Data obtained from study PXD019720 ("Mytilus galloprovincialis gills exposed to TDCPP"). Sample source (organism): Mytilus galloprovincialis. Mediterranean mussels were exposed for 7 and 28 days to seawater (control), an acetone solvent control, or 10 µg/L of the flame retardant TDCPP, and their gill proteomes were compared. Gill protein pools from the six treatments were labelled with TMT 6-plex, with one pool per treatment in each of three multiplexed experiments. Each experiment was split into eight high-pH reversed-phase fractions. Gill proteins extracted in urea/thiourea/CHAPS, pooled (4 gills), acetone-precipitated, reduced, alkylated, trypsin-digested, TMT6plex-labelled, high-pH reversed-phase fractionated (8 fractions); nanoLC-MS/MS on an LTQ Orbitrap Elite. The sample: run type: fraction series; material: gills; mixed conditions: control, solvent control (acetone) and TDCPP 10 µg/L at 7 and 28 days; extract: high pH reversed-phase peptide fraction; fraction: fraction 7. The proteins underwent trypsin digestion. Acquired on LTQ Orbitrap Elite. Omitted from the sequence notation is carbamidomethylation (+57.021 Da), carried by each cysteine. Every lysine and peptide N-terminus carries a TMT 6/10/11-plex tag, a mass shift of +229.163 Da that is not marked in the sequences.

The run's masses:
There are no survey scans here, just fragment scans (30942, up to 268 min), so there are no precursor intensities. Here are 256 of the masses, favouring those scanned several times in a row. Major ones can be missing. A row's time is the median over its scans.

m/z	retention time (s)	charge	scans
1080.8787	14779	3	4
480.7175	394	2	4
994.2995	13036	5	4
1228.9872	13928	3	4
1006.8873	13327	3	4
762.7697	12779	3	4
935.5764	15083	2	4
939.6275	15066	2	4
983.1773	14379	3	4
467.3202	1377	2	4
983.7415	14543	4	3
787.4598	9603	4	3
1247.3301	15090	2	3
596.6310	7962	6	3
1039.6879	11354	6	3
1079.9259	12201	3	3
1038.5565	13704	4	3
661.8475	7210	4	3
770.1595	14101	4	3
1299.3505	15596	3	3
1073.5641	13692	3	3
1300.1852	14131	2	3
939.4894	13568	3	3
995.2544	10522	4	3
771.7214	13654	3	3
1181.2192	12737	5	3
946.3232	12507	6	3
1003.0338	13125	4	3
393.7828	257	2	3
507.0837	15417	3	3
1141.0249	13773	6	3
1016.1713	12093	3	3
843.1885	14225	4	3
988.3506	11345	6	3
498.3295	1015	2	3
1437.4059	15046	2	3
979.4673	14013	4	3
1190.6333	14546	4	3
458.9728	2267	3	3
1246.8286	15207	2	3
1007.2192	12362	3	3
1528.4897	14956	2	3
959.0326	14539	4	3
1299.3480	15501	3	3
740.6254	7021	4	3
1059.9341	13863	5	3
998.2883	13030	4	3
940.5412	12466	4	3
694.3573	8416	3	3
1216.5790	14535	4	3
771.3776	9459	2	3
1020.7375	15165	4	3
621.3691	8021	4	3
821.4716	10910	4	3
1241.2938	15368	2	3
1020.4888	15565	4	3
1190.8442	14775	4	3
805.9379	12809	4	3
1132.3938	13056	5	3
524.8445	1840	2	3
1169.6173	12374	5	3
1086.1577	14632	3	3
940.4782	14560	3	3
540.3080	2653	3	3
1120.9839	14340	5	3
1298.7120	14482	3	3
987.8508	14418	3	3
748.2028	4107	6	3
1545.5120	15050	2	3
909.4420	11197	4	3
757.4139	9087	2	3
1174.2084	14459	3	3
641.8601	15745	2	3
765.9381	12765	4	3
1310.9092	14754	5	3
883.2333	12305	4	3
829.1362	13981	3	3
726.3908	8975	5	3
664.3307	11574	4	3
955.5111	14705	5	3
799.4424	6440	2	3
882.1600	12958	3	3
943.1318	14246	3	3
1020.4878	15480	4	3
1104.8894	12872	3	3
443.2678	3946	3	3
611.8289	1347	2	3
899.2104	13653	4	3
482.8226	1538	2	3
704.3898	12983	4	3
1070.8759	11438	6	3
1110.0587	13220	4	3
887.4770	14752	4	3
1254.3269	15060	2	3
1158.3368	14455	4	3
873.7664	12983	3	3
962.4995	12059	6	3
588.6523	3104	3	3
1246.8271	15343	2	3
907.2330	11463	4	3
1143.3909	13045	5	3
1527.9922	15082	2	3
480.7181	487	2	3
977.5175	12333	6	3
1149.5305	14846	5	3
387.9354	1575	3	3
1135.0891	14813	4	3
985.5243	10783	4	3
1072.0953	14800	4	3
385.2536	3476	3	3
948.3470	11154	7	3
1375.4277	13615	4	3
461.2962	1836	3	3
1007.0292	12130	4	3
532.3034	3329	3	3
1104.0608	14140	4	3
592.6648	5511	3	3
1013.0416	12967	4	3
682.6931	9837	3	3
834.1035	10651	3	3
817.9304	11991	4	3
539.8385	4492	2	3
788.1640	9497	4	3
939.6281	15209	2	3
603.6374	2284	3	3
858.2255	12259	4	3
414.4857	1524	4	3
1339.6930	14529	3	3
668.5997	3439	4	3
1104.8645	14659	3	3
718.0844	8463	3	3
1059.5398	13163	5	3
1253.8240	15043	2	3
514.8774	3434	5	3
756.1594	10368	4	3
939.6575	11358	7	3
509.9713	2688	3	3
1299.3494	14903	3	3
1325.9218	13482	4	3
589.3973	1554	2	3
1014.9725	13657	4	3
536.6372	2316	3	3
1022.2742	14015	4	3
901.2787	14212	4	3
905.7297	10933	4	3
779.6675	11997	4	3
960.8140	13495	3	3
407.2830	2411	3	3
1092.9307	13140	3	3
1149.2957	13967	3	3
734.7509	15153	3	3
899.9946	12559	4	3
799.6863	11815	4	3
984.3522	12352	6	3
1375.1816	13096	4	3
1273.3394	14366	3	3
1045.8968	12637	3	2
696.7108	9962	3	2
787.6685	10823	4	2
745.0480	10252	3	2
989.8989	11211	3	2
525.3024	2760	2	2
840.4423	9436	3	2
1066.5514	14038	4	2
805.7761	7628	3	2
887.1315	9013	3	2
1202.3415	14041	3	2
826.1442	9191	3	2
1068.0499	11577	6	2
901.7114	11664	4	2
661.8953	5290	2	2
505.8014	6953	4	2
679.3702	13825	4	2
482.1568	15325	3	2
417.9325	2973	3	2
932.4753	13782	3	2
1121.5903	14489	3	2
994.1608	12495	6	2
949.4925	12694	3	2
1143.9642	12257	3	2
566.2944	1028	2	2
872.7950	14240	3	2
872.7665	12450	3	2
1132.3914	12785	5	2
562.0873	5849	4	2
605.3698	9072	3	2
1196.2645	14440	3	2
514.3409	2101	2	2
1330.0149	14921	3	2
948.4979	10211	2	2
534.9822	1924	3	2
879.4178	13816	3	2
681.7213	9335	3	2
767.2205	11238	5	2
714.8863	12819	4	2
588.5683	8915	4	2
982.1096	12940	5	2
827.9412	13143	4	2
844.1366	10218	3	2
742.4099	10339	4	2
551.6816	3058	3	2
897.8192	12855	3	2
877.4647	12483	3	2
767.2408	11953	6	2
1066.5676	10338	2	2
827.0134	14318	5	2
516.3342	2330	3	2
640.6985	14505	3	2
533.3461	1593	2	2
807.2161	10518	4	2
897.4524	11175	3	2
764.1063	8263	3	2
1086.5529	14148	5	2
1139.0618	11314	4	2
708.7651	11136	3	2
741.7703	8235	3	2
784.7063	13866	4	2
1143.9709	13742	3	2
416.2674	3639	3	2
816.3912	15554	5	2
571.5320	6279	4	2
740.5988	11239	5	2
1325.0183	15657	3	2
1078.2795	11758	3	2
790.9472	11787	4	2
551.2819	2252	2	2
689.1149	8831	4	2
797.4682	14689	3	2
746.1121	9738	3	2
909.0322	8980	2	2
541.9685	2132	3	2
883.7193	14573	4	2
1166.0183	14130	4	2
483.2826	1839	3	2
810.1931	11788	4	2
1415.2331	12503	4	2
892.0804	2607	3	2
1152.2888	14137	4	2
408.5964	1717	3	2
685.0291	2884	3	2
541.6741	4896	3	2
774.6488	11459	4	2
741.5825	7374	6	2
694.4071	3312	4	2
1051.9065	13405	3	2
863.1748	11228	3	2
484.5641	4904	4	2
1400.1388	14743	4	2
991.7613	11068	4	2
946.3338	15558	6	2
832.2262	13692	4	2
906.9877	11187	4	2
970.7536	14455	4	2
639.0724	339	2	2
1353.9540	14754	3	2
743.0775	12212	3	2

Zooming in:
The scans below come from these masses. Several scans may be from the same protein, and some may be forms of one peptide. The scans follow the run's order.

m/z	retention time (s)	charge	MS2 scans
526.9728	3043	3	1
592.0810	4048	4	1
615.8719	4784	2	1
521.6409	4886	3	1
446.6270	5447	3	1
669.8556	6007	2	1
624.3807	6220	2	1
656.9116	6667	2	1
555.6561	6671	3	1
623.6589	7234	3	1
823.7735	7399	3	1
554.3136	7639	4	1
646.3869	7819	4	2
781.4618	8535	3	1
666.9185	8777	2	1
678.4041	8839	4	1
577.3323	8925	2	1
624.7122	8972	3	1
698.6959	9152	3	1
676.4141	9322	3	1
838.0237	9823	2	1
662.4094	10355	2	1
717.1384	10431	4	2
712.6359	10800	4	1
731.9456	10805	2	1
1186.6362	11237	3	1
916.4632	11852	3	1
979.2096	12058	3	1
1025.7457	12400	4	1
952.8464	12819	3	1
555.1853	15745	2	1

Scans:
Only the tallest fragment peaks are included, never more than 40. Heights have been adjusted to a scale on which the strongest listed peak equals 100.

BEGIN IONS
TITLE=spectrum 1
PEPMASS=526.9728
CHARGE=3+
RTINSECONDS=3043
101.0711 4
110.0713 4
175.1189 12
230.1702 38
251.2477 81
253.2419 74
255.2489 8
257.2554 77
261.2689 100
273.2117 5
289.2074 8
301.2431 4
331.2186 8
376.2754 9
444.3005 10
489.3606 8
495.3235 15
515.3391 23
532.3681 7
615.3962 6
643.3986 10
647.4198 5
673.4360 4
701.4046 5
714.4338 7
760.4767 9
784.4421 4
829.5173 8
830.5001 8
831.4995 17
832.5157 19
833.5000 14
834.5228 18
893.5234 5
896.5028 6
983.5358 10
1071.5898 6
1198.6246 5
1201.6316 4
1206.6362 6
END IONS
Peak identities:
whole tag 230.17
b3 515.34
y1 175.12
b8-CH4SO 983.54
b2 444.30
b4 643.40
b1 331.22
b5 714.43
imm Q 101.07
Best hit: TIAQAM(ox)ADKR
Assignment confidence: 0.90
Competing matches: nothing close

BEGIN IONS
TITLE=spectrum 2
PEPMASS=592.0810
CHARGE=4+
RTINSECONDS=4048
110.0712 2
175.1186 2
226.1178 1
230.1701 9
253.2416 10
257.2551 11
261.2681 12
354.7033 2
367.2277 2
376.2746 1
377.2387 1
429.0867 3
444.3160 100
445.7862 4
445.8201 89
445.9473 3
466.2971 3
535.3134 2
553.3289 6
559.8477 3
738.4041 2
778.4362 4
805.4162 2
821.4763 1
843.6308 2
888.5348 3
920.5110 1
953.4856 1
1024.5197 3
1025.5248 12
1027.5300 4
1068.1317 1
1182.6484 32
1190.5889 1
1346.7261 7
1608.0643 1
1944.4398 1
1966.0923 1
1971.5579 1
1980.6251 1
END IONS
Peak identities:
whole tag 230.17
y11 1346.73
b3 553.33
b6 778.44
b2 466.30
b1 367.23
imm H 110.07
b3-H2O 535.31
b8 920.51
y1 376.27
Best hit: HVSPAGAAVGGQGLSEADRK
Assignment confidence: 0.90
Competing matches: nothing close

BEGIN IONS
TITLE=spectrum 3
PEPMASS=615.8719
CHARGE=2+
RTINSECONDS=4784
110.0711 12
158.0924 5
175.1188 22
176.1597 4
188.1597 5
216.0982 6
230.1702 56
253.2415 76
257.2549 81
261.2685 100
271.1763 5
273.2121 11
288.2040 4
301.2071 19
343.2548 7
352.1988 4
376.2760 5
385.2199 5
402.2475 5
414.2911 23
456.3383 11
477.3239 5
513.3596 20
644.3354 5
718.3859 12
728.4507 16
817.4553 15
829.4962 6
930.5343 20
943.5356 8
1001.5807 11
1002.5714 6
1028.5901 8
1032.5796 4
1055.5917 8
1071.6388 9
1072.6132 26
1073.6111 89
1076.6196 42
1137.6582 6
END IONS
Peak identities:
whole tag 230.17
b2 414.29
y1 175.12
b3 513.36
y8 930.53
b1 301.21
b5 728.45
y7 817.46
y6 718.39
a1 273.21
b7 943.54
b6 829.50
y3 402.25
y3-NH3 385.22
y2-NH3 271.18
y1-NH3 158.09
y2 288.20
Best hit: ALVTNTNLR
Assignment confidence: 0.99
Competing matches: nothing close

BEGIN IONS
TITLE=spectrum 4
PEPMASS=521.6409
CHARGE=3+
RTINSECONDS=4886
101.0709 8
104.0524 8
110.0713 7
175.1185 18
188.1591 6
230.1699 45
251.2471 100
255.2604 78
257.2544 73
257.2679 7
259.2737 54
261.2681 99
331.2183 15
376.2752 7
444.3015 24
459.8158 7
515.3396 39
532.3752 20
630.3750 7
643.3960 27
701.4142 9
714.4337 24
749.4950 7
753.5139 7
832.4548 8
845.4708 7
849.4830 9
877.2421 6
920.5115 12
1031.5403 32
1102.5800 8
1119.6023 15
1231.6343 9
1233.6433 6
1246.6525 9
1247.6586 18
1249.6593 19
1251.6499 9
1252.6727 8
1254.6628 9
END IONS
Compared with scan 1, the neutral mass is about 16.00 Da lighter. Shared peaks include that scan's b1, b2, b3, b4, b5 and y1.
Peak identities:
whole tag 230.17
b3 515.34
b8 1031.54
b4 643.40
b2 444.30
b5 714.43
y2 532.38
y1 175.12
y8 1119.60
b1 331.22
y6 920.51
y4-NH3 701.41
y5 849.48
y8-NH3 1102.58
y5-NH3 832.45
imm Q 101.07
imm M 104.05
y3-NH3 630.38
b6 845.47
Best hit: TIAQAMADKR
Assignment confidence: 0.99
Competing matches: nothing close

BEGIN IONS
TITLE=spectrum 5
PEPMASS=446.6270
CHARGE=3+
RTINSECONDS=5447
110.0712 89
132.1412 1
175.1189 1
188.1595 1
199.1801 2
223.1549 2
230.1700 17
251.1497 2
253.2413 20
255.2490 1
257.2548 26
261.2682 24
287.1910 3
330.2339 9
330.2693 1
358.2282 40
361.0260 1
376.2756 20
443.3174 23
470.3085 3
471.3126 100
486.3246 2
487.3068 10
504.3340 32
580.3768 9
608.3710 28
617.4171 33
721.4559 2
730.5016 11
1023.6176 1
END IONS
Peak identities:
b3 471.31
imm H 110.07
b2 358.23
y3 617.42
y2 504.33
b4 608.37
a3 443.32
y1 376.28
whole tag 230.17
y4 730.50
y2-NH3 487.31
a4 580.38
a2 330.23
b1 287.19
internal-IH-CO 223.15
internal-IH 251.15
y2-H2O 486.32
b5 721.46
Best hit: GAIHLLQK
Assignment confidence: 0.99
Competing matches: nothing close

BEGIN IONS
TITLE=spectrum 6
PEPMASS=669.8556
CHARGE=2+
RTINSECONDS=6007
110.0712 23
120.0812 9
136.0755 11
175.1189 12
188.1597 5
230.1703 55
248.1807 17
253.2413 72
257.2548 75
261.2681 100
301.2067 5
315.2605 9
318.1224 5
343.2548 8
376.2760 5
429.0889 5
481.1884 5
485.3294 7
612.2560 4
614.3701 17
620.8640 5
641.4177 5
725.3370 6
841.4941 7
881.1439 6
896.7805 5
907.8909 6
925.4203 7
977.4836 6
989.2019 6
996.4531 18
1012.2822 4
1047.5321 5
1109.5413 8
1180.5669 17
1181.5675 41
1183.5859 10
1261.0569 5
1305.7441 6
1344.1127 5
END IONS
Peak identities:
whole tag 230.17
y8 996.45
b4 614.37
y1 175.12
imm Y 136.08
a1 315.26
b1 343.25
b3 485.33
y7 925.42
b6 841.49
y5 725.34
y3-NH3 481.19
y2-NH3 318.12
y4 612.26
Best hit: LAAEINYCR
Assignment confidence: 0.99
Competing matches: nothing close

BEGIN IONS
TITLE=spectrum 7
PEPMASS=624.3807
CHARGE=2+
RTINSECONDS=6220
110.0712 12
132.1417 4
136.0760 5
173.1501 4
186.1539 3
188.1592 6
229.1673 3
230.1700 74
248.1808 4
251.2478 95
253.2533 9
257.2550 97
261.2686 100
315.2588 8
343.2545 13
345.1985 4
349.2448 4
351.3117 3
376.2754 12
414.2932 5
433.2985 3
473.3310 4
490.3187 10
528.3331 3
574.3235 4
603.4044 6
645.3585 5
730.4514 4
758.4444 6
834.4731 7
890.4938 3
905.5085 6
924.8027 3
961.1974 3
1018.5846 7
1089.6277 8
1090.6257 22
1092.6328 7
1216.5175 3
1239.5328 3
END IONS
Peak identities:
whole tag 230.17
b1 343.25
y1 376.28
y3 490.32
a1 315.26
y6 834.47
y4 603.40
y7 905.51
b5 758.44
b4 645.36
b2 414.29
a5 730.45
b3 574.32
y2 433.30
Best hit: LACALGGK
Assignment confidence: 0.90
Competing matches: nothing close

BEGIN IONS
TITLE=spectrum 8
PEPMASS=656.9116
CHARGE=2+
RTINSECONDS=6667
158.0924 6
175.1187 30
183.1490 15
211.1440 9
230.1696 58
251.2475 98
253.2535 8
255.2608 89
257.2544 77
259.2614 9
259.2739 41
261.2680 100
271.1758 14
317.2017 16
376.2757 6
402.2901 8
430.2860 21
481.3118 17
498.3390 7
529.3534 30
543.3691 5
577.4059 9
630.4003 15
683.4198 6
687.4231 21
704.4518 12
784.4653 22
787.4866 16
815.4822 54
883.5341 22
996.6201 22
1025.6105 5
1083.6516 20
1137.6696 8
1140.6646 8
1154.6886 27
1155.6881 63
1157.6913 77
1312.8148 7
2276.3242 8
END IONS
Peak identities:
whole tag 230.17
b6 815.48
b3 529.35
y1 175.12
y9 996.62
y7 784.47
y8 883.53
b2 430.29
b5 687.42
y4-NH3 481.31
b1 317.20
a6 787.49
b4 630.40
y2-NH3 271.18
a2 402.29
prec 1312.81
y4 498.34
y1-NH3 158.09
y6 683.42
b8 1025.61
Best hit: SLVTGQPILR
Assignment confidence: 0.99
Competing matches: nothing close

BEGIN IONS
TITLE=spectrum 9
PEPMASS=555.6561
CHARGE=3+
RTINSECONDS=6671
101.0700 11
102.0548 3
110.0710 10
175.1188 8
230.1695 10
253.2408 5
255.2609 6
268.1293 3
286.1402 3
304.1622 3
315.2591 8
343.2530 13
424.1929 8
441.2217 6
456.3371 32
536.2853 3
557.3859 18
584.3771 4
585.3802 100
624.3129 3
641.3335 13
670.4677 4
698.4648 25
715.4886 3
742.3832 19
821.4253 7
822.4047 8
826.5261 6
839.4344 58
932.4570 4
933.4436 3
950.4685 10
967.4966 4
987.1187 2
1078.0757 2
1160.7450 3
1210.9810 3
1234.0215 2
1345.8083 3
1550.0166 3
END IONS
Peak identities:
b3 585.38
y7 839.43
b2 456.34
b4 698.46
y6 742.38
a3 557.39
b1 343.25
y5 641.33
imm Q 101.07
whole tag 230.17
imm H 110.07
y8-NH3 950.47
a1 315.26
y7-NH3 822.40
y1 175.12
y3-NH3 424.19
y7-H2O 821.43
y3 441.22
b5 826.53
a4 670.47
y8 967.50
imm E 102.05
y5-NH3 624.31
internal-PTSLH 536.29
y2 304.16
internal-PTS 286.14
internal-PTS-H2O 268.13
Best hit: ILELQPTSLHER
Assignment confidence: 0.99
Competing matches: nothing close

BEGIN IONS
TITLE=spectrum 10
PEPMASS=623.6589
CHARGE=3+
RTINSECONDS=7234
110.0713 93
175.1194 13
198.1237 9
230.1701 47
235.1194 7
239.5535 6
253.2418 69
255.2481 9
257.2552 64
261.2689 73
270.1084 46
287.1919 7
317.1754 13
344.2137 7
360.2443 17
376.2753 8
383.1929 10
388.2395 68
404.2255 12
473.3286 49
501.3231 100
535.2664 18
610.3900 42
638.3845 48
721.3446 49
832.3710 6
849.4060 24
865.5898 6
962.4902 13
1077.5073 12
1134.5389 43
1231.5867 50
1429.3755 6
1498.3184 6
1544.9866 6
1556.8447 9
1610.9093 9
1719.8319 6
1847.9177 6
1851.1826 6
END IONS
Peak identities:
b3 501.32
imm H 110.07
b2 388.24
y11 1231.59
y6 721.34
a3 473.33
b4 638.38
whole tag 230.17
internal-PGD 270.11
y10 1134.54
a4 610.39
y7 849.41
y5 535.27
a2 360.24
y8 962.49
y1 175.12
y4 404.23
y9 1077.51
internal-PGDL 383.19
b1 287.19
internal-HP 235.12
y7-NH3 832.37
Best hit: GTIHPGDLQWMTAGR
Assignment confidence: 0.99
Competing matches: nothing close

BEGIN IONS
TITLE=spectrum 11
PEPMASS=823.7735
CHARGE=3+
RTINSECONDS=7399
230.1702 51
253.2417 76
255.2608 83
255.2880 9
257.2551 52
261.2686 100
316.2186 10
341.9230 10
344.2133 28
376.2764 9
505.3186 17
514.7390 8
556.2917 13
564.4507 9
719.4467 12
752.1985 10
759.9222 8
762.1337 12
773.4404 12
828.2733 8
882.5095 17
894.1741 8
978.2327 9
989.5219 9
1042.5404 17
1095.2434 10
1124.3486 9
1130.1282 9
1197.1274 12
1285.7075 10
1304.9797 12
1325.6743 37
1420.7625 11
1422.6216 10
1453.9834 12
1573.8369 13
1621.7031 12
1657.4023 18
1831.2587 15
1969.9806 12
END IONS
Peak identities:
whole tag 230.17
y8 1325.67
b1 344.21
y5 882.51
y6 1042.54
y2 505.32
b3 556.29
y4 719.45
a1 316.22
y1 376.28
Best hit: NPDGSSKPWCYTLEK
Assignment confidence: 0.99
Competing matches: nothing close

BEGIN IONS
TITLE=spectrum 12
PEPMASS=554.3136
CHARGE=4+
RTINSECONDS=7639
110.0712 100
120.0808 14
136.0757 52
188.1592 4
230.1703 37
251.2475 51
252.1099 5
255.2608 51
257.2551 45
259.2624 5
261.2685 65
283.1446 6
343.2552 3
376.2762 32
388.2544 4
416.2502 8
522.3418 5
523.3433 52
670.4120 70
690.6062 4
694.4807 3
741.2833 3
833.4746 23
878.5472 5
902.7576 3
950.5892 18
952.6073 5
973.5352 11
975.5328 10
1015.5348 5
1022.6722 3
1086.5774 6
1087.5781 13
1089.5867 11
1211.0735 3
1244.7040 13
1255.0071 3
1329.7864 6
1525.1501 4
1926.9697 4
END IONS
Peak identities:
imm H 110.07
y3 670.41
imm Y 136.08
y2 523.34
whole tag 230.17
y1 376.28
y4 833.47
imm F 120.08
b6 1244.70
b1 416.25
internal-NH 252.11
a1 388.25
Best hit: WIKEDNHYFFK
Assignment confidence: 0.99
Competing matches: nothing close

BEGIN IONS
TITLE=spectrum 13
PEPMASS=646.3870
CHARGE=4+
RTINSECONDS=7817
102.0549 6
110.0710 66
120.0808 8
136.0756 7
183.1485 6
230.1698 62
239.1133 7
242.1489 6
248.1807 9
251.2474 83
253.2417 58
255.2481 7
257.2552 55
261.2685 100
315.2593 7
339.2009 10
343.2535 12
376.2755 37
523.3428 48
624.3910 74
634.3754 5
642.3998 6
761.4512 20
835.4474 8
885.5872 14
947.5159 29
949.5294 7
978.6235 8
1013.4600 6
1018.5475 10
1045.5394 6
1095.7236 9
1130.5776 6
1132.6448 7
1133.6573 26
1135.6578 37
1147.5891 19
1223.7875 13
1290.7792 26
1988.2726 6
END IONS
Peak identities:
y3 624.39
imm H 110.07
whole tag 230.17
y2 523.34
y1 376.28
y6 947.52
y4 761.45
y8 1147.59
b4 885.59
b7 1223.79
b1 343.25
internal-QPI 339.20
y7 1018.55
b6 1095.72
imm F 120.08
a1 315.26
y8-NH3 1130.58
imm E 102.05
Best hit: LKGQPIQIVEAGEHTFK
Assignment confidence: 0.99
Competing matches: nothing close

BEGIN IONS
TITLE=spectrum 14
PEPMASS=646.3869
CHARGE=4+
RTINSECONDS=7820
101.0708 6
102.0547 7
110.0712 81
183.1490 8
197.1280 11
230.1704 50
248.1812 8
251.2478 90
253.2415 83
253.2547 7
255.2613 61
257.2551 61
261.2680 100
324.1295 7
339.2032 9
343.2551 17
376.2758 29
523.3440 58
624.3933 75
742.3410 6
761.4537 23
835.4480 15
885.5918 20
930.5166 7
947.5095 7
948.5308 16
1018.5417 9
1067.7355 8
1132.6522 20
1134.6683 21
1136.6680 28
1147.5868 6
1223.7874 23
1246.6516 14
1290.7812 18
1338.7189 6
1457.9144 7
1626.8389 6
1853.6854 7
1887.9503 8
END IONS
The same precursor as scan 13 and at about the same time. Shared peaks include that scan's b7, y1, y2, y3, y4, y6, y7 and y8.
Peak identities:
imm H 110.07
y3 624.39
y2 523.34
whole tag 230.17
y1 376.28
y4 761.45
b7 1223.79
b4 885.59
b1 343.26
y9 1246.65
y7 1018.54
internal-QPI 339.20
y6 947.51
internal-GEH 324.13
imm E 102.05
y8 1147.59
imm Q 101.07
Best hit: LKGQPIQIVEAGEHTFK
Assignment confidence: 0.99
Competing matches: nothing close

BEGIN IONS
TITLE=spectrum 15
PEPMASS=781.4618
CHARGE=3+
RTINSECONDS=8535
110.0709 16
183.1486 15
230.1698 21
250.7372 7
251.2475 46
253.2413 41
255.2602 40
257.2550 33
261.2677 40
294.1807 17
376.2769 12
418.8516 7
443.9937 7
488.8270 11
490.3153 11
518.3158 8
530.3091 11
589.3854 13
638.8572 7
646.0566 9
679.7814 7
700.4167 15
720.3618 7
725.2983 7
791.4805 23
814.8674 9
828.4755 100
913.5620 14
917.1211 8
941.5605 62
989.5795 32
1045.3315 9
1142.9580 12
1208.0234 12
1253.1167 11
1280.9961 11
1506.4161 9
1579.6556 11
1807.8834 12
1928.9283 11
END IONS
Peak identities:
b7 828.48
b8 941.56
y7 989.58
y5 791.48
whole tag 230.17
b5 700.42
a8 913.56
y3 589.39
y1 376.28
b3 530.31
y2 490.32
Best hit: QATLGAGLPITTPTTTVNK
Assignment confidence: 0.99
Competing matches: nothing close

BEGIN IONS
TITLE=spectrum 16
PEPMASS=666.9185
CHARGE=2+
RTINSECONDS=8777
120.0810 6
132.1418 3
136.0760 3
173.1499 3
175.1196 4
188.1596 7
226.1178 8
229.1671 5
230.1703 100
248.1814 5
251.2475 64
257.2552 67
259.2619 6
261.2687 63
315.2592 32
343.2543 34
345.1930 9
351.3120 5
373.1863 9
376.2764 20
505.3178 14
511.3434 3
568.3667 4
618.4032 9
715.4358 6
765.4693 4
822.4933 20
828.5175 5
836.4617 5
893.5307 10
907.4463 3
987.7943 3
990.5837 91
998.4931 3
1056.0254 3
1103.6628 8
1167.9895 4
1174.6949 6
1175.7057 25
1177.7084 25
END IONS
Peak identities:
whole tag 230.17
y7 990.58
b1 343.25
a1 315.26
y1 376.28
y5 822.49
y2 505.32
y6 893.53
y3 618.40
internal-PAGF 373.19
internal-PAG 226.12
imm F 120.08
b5 715.44
b6 828.52
b4 568.37
y4 765.47
b3 511.34
Best hit: LPAGFLEK
Assignment confidence: 0.99
Competing matches: nothing close

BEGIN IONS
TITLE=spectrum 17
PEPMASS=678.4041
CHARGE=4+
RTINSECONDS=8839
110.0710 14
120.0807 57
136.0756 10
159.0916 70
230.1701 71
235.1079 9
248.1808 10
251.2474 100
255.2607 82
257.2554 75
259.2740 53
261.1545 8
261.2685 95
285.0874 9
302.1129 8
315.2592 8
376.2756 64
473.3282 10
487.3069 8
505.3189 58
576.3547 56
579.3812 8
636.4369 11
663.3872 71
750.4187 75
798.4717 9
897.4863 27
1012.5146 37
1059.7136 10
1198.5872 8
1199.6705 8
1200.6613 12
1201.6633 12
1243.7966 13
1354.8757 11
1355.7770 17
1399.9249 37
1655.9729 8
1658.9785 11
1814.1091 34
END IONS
Peak identities:
y5 750.42
whole tag 230.17
y4 663.39
imm W 159.09
y1 376.28
y2 505.32
imm F 120.08
y3 576.35
y7 1012.51
b6 1399.92
b9 1814.11
y6 897.49
b5 2+ 636.44
b3 1059.71
internal-FS 235.11
internal-WD 302.11
y2-H2O 487.31
y8 1198.59
Best hit: KKDVLQIWDFSSAEK
Assignment confidence: 0.99
Competing matches: nothing close

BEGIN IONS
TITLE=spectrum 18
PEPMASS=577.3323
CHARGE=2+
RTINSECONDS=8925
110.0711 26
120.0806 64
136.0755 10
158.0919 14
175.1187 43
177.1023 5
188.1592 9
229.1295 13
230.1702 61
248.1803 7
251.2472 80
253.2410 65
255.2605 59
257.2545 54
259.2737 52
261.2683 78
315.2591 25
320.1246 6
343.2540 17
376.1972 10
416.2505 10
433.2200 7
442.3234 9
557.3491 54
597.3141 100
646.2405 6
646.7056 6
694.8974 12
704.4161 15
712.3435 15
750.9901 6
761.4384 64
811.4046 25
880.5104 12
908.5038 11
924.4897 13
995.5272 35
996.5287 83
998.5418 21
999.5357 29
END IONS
Peak identities:
y5 597.31
imm F 120.08
b5 761.44
whole tag 230.17
b3 557.35
y1 175.12
y7 811.40
a1 315.26
b1 343.25
b4 704.42
y6 712.34
y1-NH3 158.09
y2-NH3 229.13
a6 880.51
b6 908.50
y3-NH3 376.20
b2 442.32
y4-NH3 433.22
internal-DFG 320.12
Best hit: IVDFGFAR
Assignment confidence: 0.99
Competing matches: nothing close

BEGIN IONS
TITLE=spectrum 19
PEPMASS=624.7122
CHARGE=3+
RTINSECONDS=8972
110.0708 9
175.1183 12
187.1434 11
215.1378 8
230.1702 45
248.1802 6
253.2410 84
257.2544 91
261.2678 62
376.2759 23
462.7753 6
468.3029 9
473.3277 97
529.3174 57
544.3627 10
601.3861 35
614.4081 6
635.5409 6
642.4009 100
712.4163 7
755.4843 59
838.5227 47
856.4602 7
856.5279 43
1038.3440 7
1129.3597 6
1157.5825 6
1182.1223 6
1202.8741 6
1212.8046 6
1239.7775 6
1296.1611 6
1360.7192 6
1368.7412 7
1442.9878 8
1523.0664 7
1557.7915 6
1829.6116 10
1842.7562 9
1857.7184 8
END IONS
Peak identities:
b4 642.40
y2 473.33
b5 755.48
b3 529.32
b6-H2O 838.52
whole tag 230.17
b6 856.53
y4 601.39
y1 376.28
internal-LT-CO 187.14
y3 544.36
internal-LT 215.14
y5-NH3 712.42
a4 614.41
Best hit: AVELLTLSSQGAPK
Assignment confidence: 0.99
Competing matches: nothing close

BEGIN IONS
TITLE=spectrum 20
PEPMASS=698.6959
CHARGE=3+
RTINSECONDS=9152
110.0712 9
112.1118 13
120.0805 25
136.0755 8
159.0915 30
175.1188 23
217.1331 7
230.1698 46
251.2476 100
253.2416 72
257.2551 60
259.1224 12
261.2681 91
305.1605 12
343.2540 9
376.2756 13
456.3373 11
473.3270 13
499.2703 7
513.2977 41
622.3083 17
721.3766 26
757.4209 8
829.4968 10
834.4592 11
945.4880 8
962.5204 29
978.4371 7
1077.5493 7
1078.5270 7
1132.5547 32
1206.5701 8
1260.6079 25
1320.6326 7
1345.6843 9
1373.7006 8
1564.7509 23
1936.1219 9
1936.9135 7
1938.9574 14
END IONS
Peak identities: none made
Best hit: unknown

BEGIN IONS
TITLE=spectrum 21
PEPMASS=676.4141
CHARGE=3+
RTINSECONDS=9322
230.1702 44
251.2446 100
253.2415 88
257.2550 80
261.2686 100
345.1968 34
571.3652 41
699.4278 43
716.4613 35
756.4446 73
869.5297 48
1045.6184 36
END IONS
Peak identities:
b5 756.44
b6 869.53
whole tag 230.17
b4 699.43
b3 571.37
y7 1045.62
y4 716.46
b1 345.20
Best hit: DLIQGLLTVEPSKR
Assignment confidence: 0.99
Competing matches: nothing close

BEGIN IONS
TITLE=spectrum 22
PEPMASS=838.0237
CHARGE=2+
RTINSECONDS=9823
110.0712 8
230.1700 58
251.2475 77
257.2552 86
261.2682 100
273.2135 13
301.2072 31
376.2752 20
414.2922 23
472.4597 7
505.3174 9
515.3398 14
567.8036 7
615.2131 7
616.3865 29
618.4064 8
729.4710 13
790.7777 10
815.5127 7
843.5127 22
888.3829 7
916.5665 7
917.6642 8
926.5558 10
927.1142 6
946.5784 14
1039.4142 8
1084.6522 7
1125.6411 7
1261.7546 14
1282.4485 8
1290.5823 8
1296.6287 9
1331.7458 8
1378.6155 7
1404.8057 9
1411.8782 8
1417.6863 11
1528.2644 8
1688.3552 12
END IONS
Peak identities:
whole tag 230.17
b1 301.21
b4 616.39
b2 414.29
b6 843.51
y1 376.28
b3 515.34
y9 1261.75
y6 946.58
b5 729.47
a1 273.21
b7-H2O 926.56
y2 505.32
y3 618.41
y5-NH3 815.51
Best hit: AITTINTLLEK
Assignment confidence: 0.99
Competing matches: nothing close

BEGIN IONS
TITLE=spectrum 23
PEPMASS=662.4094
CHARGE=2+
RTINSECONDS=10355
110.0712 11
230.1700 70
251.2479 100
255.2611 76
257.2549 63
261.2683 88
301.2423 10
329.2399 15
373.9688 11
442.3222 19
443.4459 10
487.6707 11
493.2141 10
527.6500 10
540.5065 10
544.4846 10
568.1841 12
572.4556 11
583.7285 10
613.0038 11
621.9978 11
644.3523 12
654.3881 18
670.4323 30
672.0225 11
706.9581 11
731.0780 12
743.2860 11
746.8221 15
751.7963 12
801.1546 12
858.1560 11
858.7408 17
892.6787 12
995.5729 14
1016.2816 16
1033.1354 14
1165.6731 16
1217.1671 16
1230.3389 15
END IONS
Peak identities:
whole tag 230.17
b4 670.43
b2 442.32
y3 654.39
b1 329.24
y6 995.57
a1 301.24
Best hit: VLIDFMK
Assignment confidence: 0.70
Competing matches: nothing close

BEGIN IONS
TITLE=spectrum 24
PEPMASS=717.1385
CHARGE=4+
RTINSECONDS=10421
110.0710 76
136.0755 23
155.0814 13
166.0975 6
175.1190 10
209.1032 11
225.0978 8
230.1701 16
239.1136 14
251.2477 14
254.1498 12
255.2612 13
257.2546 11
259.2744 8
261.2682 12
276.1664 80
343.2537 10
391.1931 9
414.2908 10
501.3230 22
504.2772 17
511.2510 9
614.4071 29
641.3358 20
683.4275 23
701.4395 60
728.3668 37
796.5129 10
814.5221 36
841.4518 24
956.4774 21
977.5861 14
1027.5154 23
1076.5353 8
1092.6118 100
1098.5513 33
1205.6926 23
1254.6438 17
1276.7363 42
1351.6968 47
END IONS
Peak identities:
b8 1092.61
y2 276.17
imm H 110.07
b5 701.44
y13 1351.70
b10 1276.74
y6 728.37
b6 814.52
y10 1098.55
b4 614.41
y7 841.45
b5-H2O 683.43
y9 1027.52
imm Y 136.08
b9 1205.69
b3 501.32
y8 956.48
y5 641.34
y4 504.28
y12 1254.64
whole tag 230.17
internal-HT 239.11
b7 977.59
internal-PG 155.08
internal-PGV 254.15
internal-AH 209.10
b2 414.29
y1 175.12
b1 343.25
b6-H2O 796.51
internal-PGVAAD 511.25
y3 391.19
internal-SH 225.10
Best hit: IASLSLYDIAHTPGVAADLSHIDTR
Assignment confidence: 0.99
Competing matches: nothing close

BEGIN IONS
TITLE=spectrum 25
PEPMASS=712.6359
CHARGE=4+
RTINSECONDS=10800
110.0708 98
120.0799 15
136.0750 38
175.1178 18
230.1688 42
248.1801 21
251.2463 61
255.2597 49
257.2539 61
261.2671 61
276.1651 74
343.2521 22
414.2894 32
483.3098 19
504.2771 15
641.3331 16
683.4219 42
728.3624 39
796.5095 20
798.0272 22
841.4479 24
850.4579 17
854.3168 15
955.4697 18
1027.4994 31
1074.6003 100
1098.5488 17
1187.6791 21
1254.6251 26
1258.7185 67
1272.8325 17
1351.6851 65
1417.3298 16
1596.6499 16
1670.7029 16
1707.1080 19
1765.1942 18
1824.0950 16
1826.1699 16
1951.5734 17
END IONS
Against scan 24, the neutral mass is about 18.01 Da lighter. The peaks in common include scan 24's y2, y4, y5, y6, y7, y10, y12 and y13. Shifted by that mass: scan 24's b3 to 483.31, b5 to 683.42, b6 to 796.51, b8 to 1074.60, b9 to 1187.68.
Peak identities:
b8 1074.60
imm H 110.07
y2 276.17
b10 1258.72
y13 1351.69
whole tag 230.17
b5 683.42
y6 728.36
imm Y 136.08
b2 414.29
y12 1254.63
y7 841.45
b1 343.25
b9 1187.68
b6 796.51
b3 483.31
y1 175.12
y10 1098.55
y5 641.33
y4 504.28
Best hit: IAS(-h2o)LSLYDIAHTPGVAADLSHIDTR
Assignment confidence: 0.75
Competing matches: IASLS(-h2o)LYDIAHTPGVAADLSHIDTR [0.10]
Localization is not certain.

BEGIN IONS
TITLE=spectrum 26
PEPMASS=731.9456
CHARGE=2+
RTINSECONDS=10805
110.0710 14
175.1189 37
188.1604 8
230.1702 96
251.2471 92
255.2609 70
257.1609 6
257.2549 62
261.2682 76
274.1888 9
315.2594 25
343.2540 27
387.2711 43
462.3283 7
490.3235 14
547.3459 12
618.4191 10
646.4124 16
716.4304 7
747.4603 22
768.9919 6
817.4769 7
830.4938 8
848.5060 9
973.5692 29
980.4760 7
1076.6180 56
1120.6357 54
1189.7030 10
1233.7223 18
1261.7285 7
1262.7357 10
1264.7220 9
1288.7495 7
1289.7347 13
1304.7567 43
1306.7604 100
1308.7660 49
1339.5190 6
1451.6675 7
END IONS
Peak identities:
whole tag 230.17
b8 1076.62
y10 1120.64
y3 387.27
y1 175.12
y9 973.57
b1 343.25
a1 315.26
b5 747.46
b4 646.41
b2 490.32
b3 547.35
a4 618.42
b9 1189.70
y2 274.19
b6 848.51
b6-H2O 830.49
y7 817.48
y6 716.43
a2 462.33
y2-NH3 257.16
Best hit: LFGVTTLDIVR
Assignment confidence: 0.99
Competing matches: nothing close

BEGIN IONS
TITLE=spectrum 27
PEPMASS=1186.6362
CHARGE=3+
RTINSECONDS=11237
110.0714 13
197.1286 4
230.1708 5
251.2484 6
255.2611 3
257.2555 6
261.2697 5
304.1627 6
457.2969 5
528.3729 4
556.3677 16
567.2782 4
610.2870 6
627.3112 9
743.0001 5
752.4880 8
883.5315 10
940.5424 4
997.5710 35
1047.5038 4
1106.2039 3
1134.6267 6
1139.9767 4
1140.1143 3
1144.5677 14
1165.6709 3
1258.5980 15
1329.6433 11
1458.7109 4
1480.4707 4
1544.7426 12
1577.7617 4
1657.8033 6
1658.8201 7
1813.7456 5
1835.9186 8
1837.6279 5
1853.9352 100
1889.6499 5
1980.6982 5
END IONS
Peak identities:
y17 1853.94
b8 997.57
b3 556.37
y11 1258.60
y10 1144.57
imm H 110.07
y14 1544.74
y12 1329.64
b6 883.53
y5 627.31
b5 752.49
y17-H2O 1835.92
y15 isotope 1658.82
b9 1134.63
y15 1657.80
y5-NH3 610.29
y2 304.16
b2 457.30
whole tag 230.17
y9 1047.50
a3 528.37
b7 940.54
internal-VP 197.13
Best hit: LNVPVMGGHSGVTIIPVISQANPSVSFPPEER
Assignment confidence: 0.99
Competing matches: nothing close

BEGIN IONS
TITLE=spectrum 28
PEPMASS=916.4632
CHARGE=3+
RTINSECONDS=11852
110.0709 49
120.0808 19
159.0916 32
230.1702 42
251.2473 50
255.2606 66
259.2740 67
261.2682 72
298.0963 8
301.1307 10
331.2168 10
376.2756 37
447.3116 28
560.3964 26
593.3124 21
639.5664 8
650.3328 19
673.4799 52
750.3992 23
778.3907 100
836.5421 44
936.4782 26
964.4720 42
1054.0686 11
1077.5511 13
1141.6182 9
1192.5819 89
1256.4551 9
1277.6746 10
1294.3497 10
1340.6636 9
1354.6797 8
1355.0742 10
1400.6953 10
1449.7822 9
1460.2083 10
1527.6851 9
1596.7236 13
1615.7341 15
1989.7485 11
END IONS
Peak identities:
b5 778.39
b8 1192.58
y4 673.48
imm H 110.07
y5 836.54
whole tag 230.17
b6 964.47
y1 376.28
imm W 159.09
y2 447.31
a6 936.48
y3 560.40
a5 750.40
b3 593.31
b4 650.33
imm F 120.08
b7 1077.55
b12-H2O 1596.72
b1 331.22
internal-HY 301.13
y9 1277.67
internal-CH 298.10
Best hit: TFDGQWIDFMGSCHYLLAK
Assignment confidence: 0.99
Competing matches: nothing close

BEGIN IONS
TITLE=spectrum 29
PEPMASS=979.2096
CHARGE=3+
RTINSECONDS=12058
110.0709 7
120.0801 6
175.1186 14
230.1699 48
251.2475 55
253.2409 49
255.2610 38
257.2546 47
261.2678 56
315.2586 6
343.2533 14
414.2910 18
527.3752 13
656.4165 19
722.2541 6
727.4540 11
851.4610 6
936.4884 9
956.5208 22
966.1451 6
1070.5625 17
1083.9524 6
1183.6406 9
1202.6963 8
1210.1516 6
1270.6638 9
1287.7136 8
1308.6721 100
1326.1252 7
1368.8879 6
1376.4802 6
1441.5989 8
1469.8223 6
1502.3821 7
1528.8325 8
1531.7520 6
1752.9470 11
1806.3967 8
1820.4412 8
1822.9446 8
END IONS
Peak identities:
y10 1308.67
whole tag 230.17
b7 956.52
b4 656.42
b2 414.29
b8 1070.56
b1 343.25
y1 175.12
b3 527.38
b5 727.45
y12 1752.95
b9 1183.64
b10 1270.66
y7 936.49
a1 315.26
imm F 120.08
Best hit: LALEANDNISKPFQCLEFLVR
Assignment confidence: 0.99
Competing matches: nothing close

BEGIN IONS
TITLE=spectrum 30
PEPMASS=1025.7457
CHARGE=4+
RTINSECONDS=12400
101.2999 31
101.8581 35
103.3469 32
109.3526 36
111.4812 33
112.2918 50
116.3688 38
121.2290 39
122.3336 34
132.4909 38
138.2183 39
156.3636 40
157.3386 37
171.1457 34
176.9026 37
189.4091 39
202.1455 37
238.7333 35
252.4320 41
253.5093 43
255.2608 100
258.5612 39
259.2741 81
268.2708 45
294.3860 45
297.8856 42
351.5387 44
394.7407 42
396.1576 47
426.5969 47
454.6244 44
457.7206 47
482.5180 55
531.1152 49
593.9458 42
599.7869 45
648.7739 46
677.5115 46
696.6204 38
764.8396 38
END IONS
Peak identities: none made
Best hit: no peptide assigned

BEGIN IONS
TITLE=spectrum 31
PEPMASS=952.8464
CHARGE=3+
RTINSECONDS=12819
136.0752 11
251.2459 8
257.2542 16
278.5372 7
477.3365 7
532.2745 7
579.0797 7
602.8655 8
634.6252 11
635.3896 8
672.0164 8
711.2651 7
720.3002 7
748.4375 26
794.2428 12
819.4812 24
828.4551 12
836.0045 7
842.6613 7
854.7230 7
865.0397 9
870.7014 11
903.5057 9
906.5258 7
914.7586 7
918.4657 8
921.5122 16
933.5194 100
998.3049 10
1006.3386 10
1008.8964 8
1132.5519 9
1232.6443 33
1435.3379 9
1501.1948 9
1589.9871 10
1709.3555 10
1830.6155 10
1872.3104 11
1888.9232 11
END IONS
Peak identities:
b6 933.52
b9 1232.64
b4 748.44
b5 819.48
y8 921.51
imm Y 136.08
y8-H2O 903.51
y4 635.39
Best hit: LLYEANPMAYLVEQAGGTATTGK
Assignment confidence: 0.90
Competing matches: nothing close

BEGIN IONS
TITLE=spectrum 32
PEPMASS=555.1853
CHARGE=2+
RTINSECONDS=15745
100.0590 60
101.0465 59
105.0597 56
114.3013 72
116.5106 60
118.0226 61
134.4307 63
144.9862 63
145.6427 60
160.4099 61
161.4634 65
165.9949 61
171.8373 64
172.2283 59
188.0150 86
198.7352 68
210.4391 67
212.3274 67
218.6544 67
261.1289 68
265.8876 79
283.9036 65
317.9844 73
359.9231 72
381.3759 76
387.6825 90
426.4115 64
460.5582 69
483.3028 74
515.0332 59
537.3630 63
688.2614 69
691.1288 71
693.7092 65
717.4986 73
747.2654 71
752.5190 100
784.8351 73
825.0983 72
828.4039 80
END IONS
Peak identities: none made
Best hit: no confident match

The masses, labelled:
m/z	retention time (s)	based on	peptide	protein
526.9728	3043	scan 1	TIAQAM(ox)ADKR	Arachidonate 5-lipoxygenase (A0A8B6CA31)
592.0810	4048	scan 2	HVSPAGAAVGGQGLSEADRK	Phosphoribosylaminoimidazolecarboxamide formyltransferase / IMP cyclohydrolase (A0A8B6E7X0)
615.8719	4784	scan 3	ALVTNTNLR	E3 ubiquitin-protein ligase UBR4 (A0A8B6FN33)
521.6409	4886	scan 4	TIAQAMADKR	Arachidonate 5-lipoxygenase (A0A8B6CA31)
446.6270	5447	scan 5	GAIHLLQK	Superoxide dismutase, Cu-Zn family (A0A8B6H5V4)
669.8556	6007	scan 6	LAAEINYCR	Plasminogen (A0A8B6E894)
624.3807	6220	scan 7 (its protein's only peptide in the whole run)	LACALGGK	Importin-5 (A0A8B6ET20) (rests on one peptide)
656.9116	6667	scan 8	SLVTGQPILR	Androglobin (A0A8B6EPP0)
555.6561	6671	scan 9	ILELQPTSLHER	D-fructose-1,6-bisphosphate 1-phosphohydrolase (A0A8B6DL23)
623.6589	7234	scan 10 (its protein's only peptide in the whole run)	GTIHPGDLQWMTAGR	Pirin (A0A8B6FER9) (rests on one peptide)
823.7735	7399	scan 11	NPDGSSKPWCYTLEK	a variant or close relative of Plasminogen (A0A8B6E894)
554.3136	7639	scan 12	WIKEDNHYFFK	Arachidonate 5-lipoxygenase (A0A8B6CA31)
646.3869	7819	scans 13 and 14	LKGQPIQIVEAGEHTFK	Atlastin (A0A8B6CTY3)
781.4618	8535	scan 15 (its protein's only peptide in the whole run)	QATLGAGLPITTPTTTVNK	acetyl-CoA C-acetyltransferase (A0A8B6D2J5) (rests on one peptide)
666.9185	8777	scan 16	LPAGFLEK	FAS1 domain-containing protein (A0A8B6F6T7)
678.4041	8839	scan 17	KKDVLQIWDFSSAEK	Phosphoribosylaminoimidazolecarboxamide formyltransferase / IMP cyclohydrolase (A0A8B6E7X0)
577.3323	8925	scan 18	IVDFGFAR	non-specific serine/threonine protein kinase (A0A8B6G9B6)
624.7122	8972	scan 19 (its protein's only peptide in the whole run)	AVELLTLSSQGAPK	glycylpeptide N-tetradecanoyltransferase (A0A8B6H4W7) (rests on one peptide)
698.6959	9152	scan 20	not assigned	-
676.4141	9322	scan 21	DLIQGLLTVEPSKR	non-specific serine/threonine protein kinase (A0A8B6G9B6)
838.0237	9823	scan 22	AITTINTLLEK	E3 ubiquitin-protein ligase UBR4 (A0A8B6FN33)
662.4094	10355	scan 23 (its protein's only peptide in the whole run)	VLIDFMK (uncertain)	Niemann-Pick C1 protein (A0A8B6FCZ5), if the peptide is right (rests on one peptide)
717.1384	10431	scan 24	IASLSLYDIAHTPGVAADLSHIDTR	Malate dehydrogenase (A0A8B6C2Y2)
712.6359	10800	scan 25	IAS(-h2o)LSLYDIAHTPGVAADLSHIDTR (site uncertain)	Malate dehydrogenase (A0A8B6C2Y2)
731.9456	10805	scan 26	LFGVTTLDIVR	Malate dehydrogenase (A0A8B6C2Y2)
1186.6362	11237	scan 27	LNVPVMGGHSGVTIIPVISQANPSVSFPPEER	Malate dehydrogenase (A0A8B6C2Y2)
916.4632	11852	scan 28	TFDGQWIDFMGSCHYLLAK	Plasminogen (A0A8B6E894)
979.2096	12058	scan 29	LALEANDNISKPFQCLEFLVR	Atlastin (A0A8B6CTY3)
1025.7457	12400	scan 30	not assigned	-
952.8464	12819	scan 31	LLYEANPMAYLVEQAGGTATTGK	D-fructose-1,6-bisphosphate 1-phosphohydrolase (A0A8B6DL23)
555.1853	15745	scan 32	not assigned	-

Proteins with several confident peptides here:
- Scans 1, 4 and 12: 2 peptides of Arachidonate 5-lipoxygenase (MGAL_10B062342, A0A8B6CA31). These scans cover residues 104-114 and 260-269 of its 355 residues.
- Scans 2 and 17: 2 peptides of Phosphoribosylaminoimidazolecarboxamide formyltransferase / IMP cyclohydrolase (MGAL_10B016026, A0A8B6E7X0). These scans cover residues 114-133 and 473-487 of its 574 residues.
- Scans 3 and 22: 2 peptides of E3 ubiquitin-protein ligase UBR4 (MGAL_10B022926, A0A8B6FN33). These scans cover residues 2721-2731 and 2884-2892 of its 3240 residues.
- Scans 6, 11 and 28: 3 peptides of Plasminogen (MGAL_10B026320, A0A8B6E894) or of its close relatives.
- Scans 9 and 31: 2 peptides of D-fructose-1,6-bisphosphate 1-phosphohydrolase (MGAL_10B007825, A0A8B6DL23). These scans cover residues 142-164 and 167-178 of its 200 residues.
- Scans 13, 14 and 29: 2 peptides of Atlastin (MGAL_10B030732, A0A8B6CTY3). These scans cover residues 16-32 and 184-204 of its 535 residues.
- Scans 18 and 21: 2 peptides of non-specific serine/threonine protein kinase (MGAL_10B084337, A0A8B6G9B6). These scans cover residues 547-554 and 647-660 of its 894 residues.
- Scans 24, 25, 26 and 27: 3 peptides of Malate dehydrogenase (MGAL_10B042068, A0A8B6C2Y2). These scans cover residues 54-78, 170-180 and 196-227 of its 341 residues.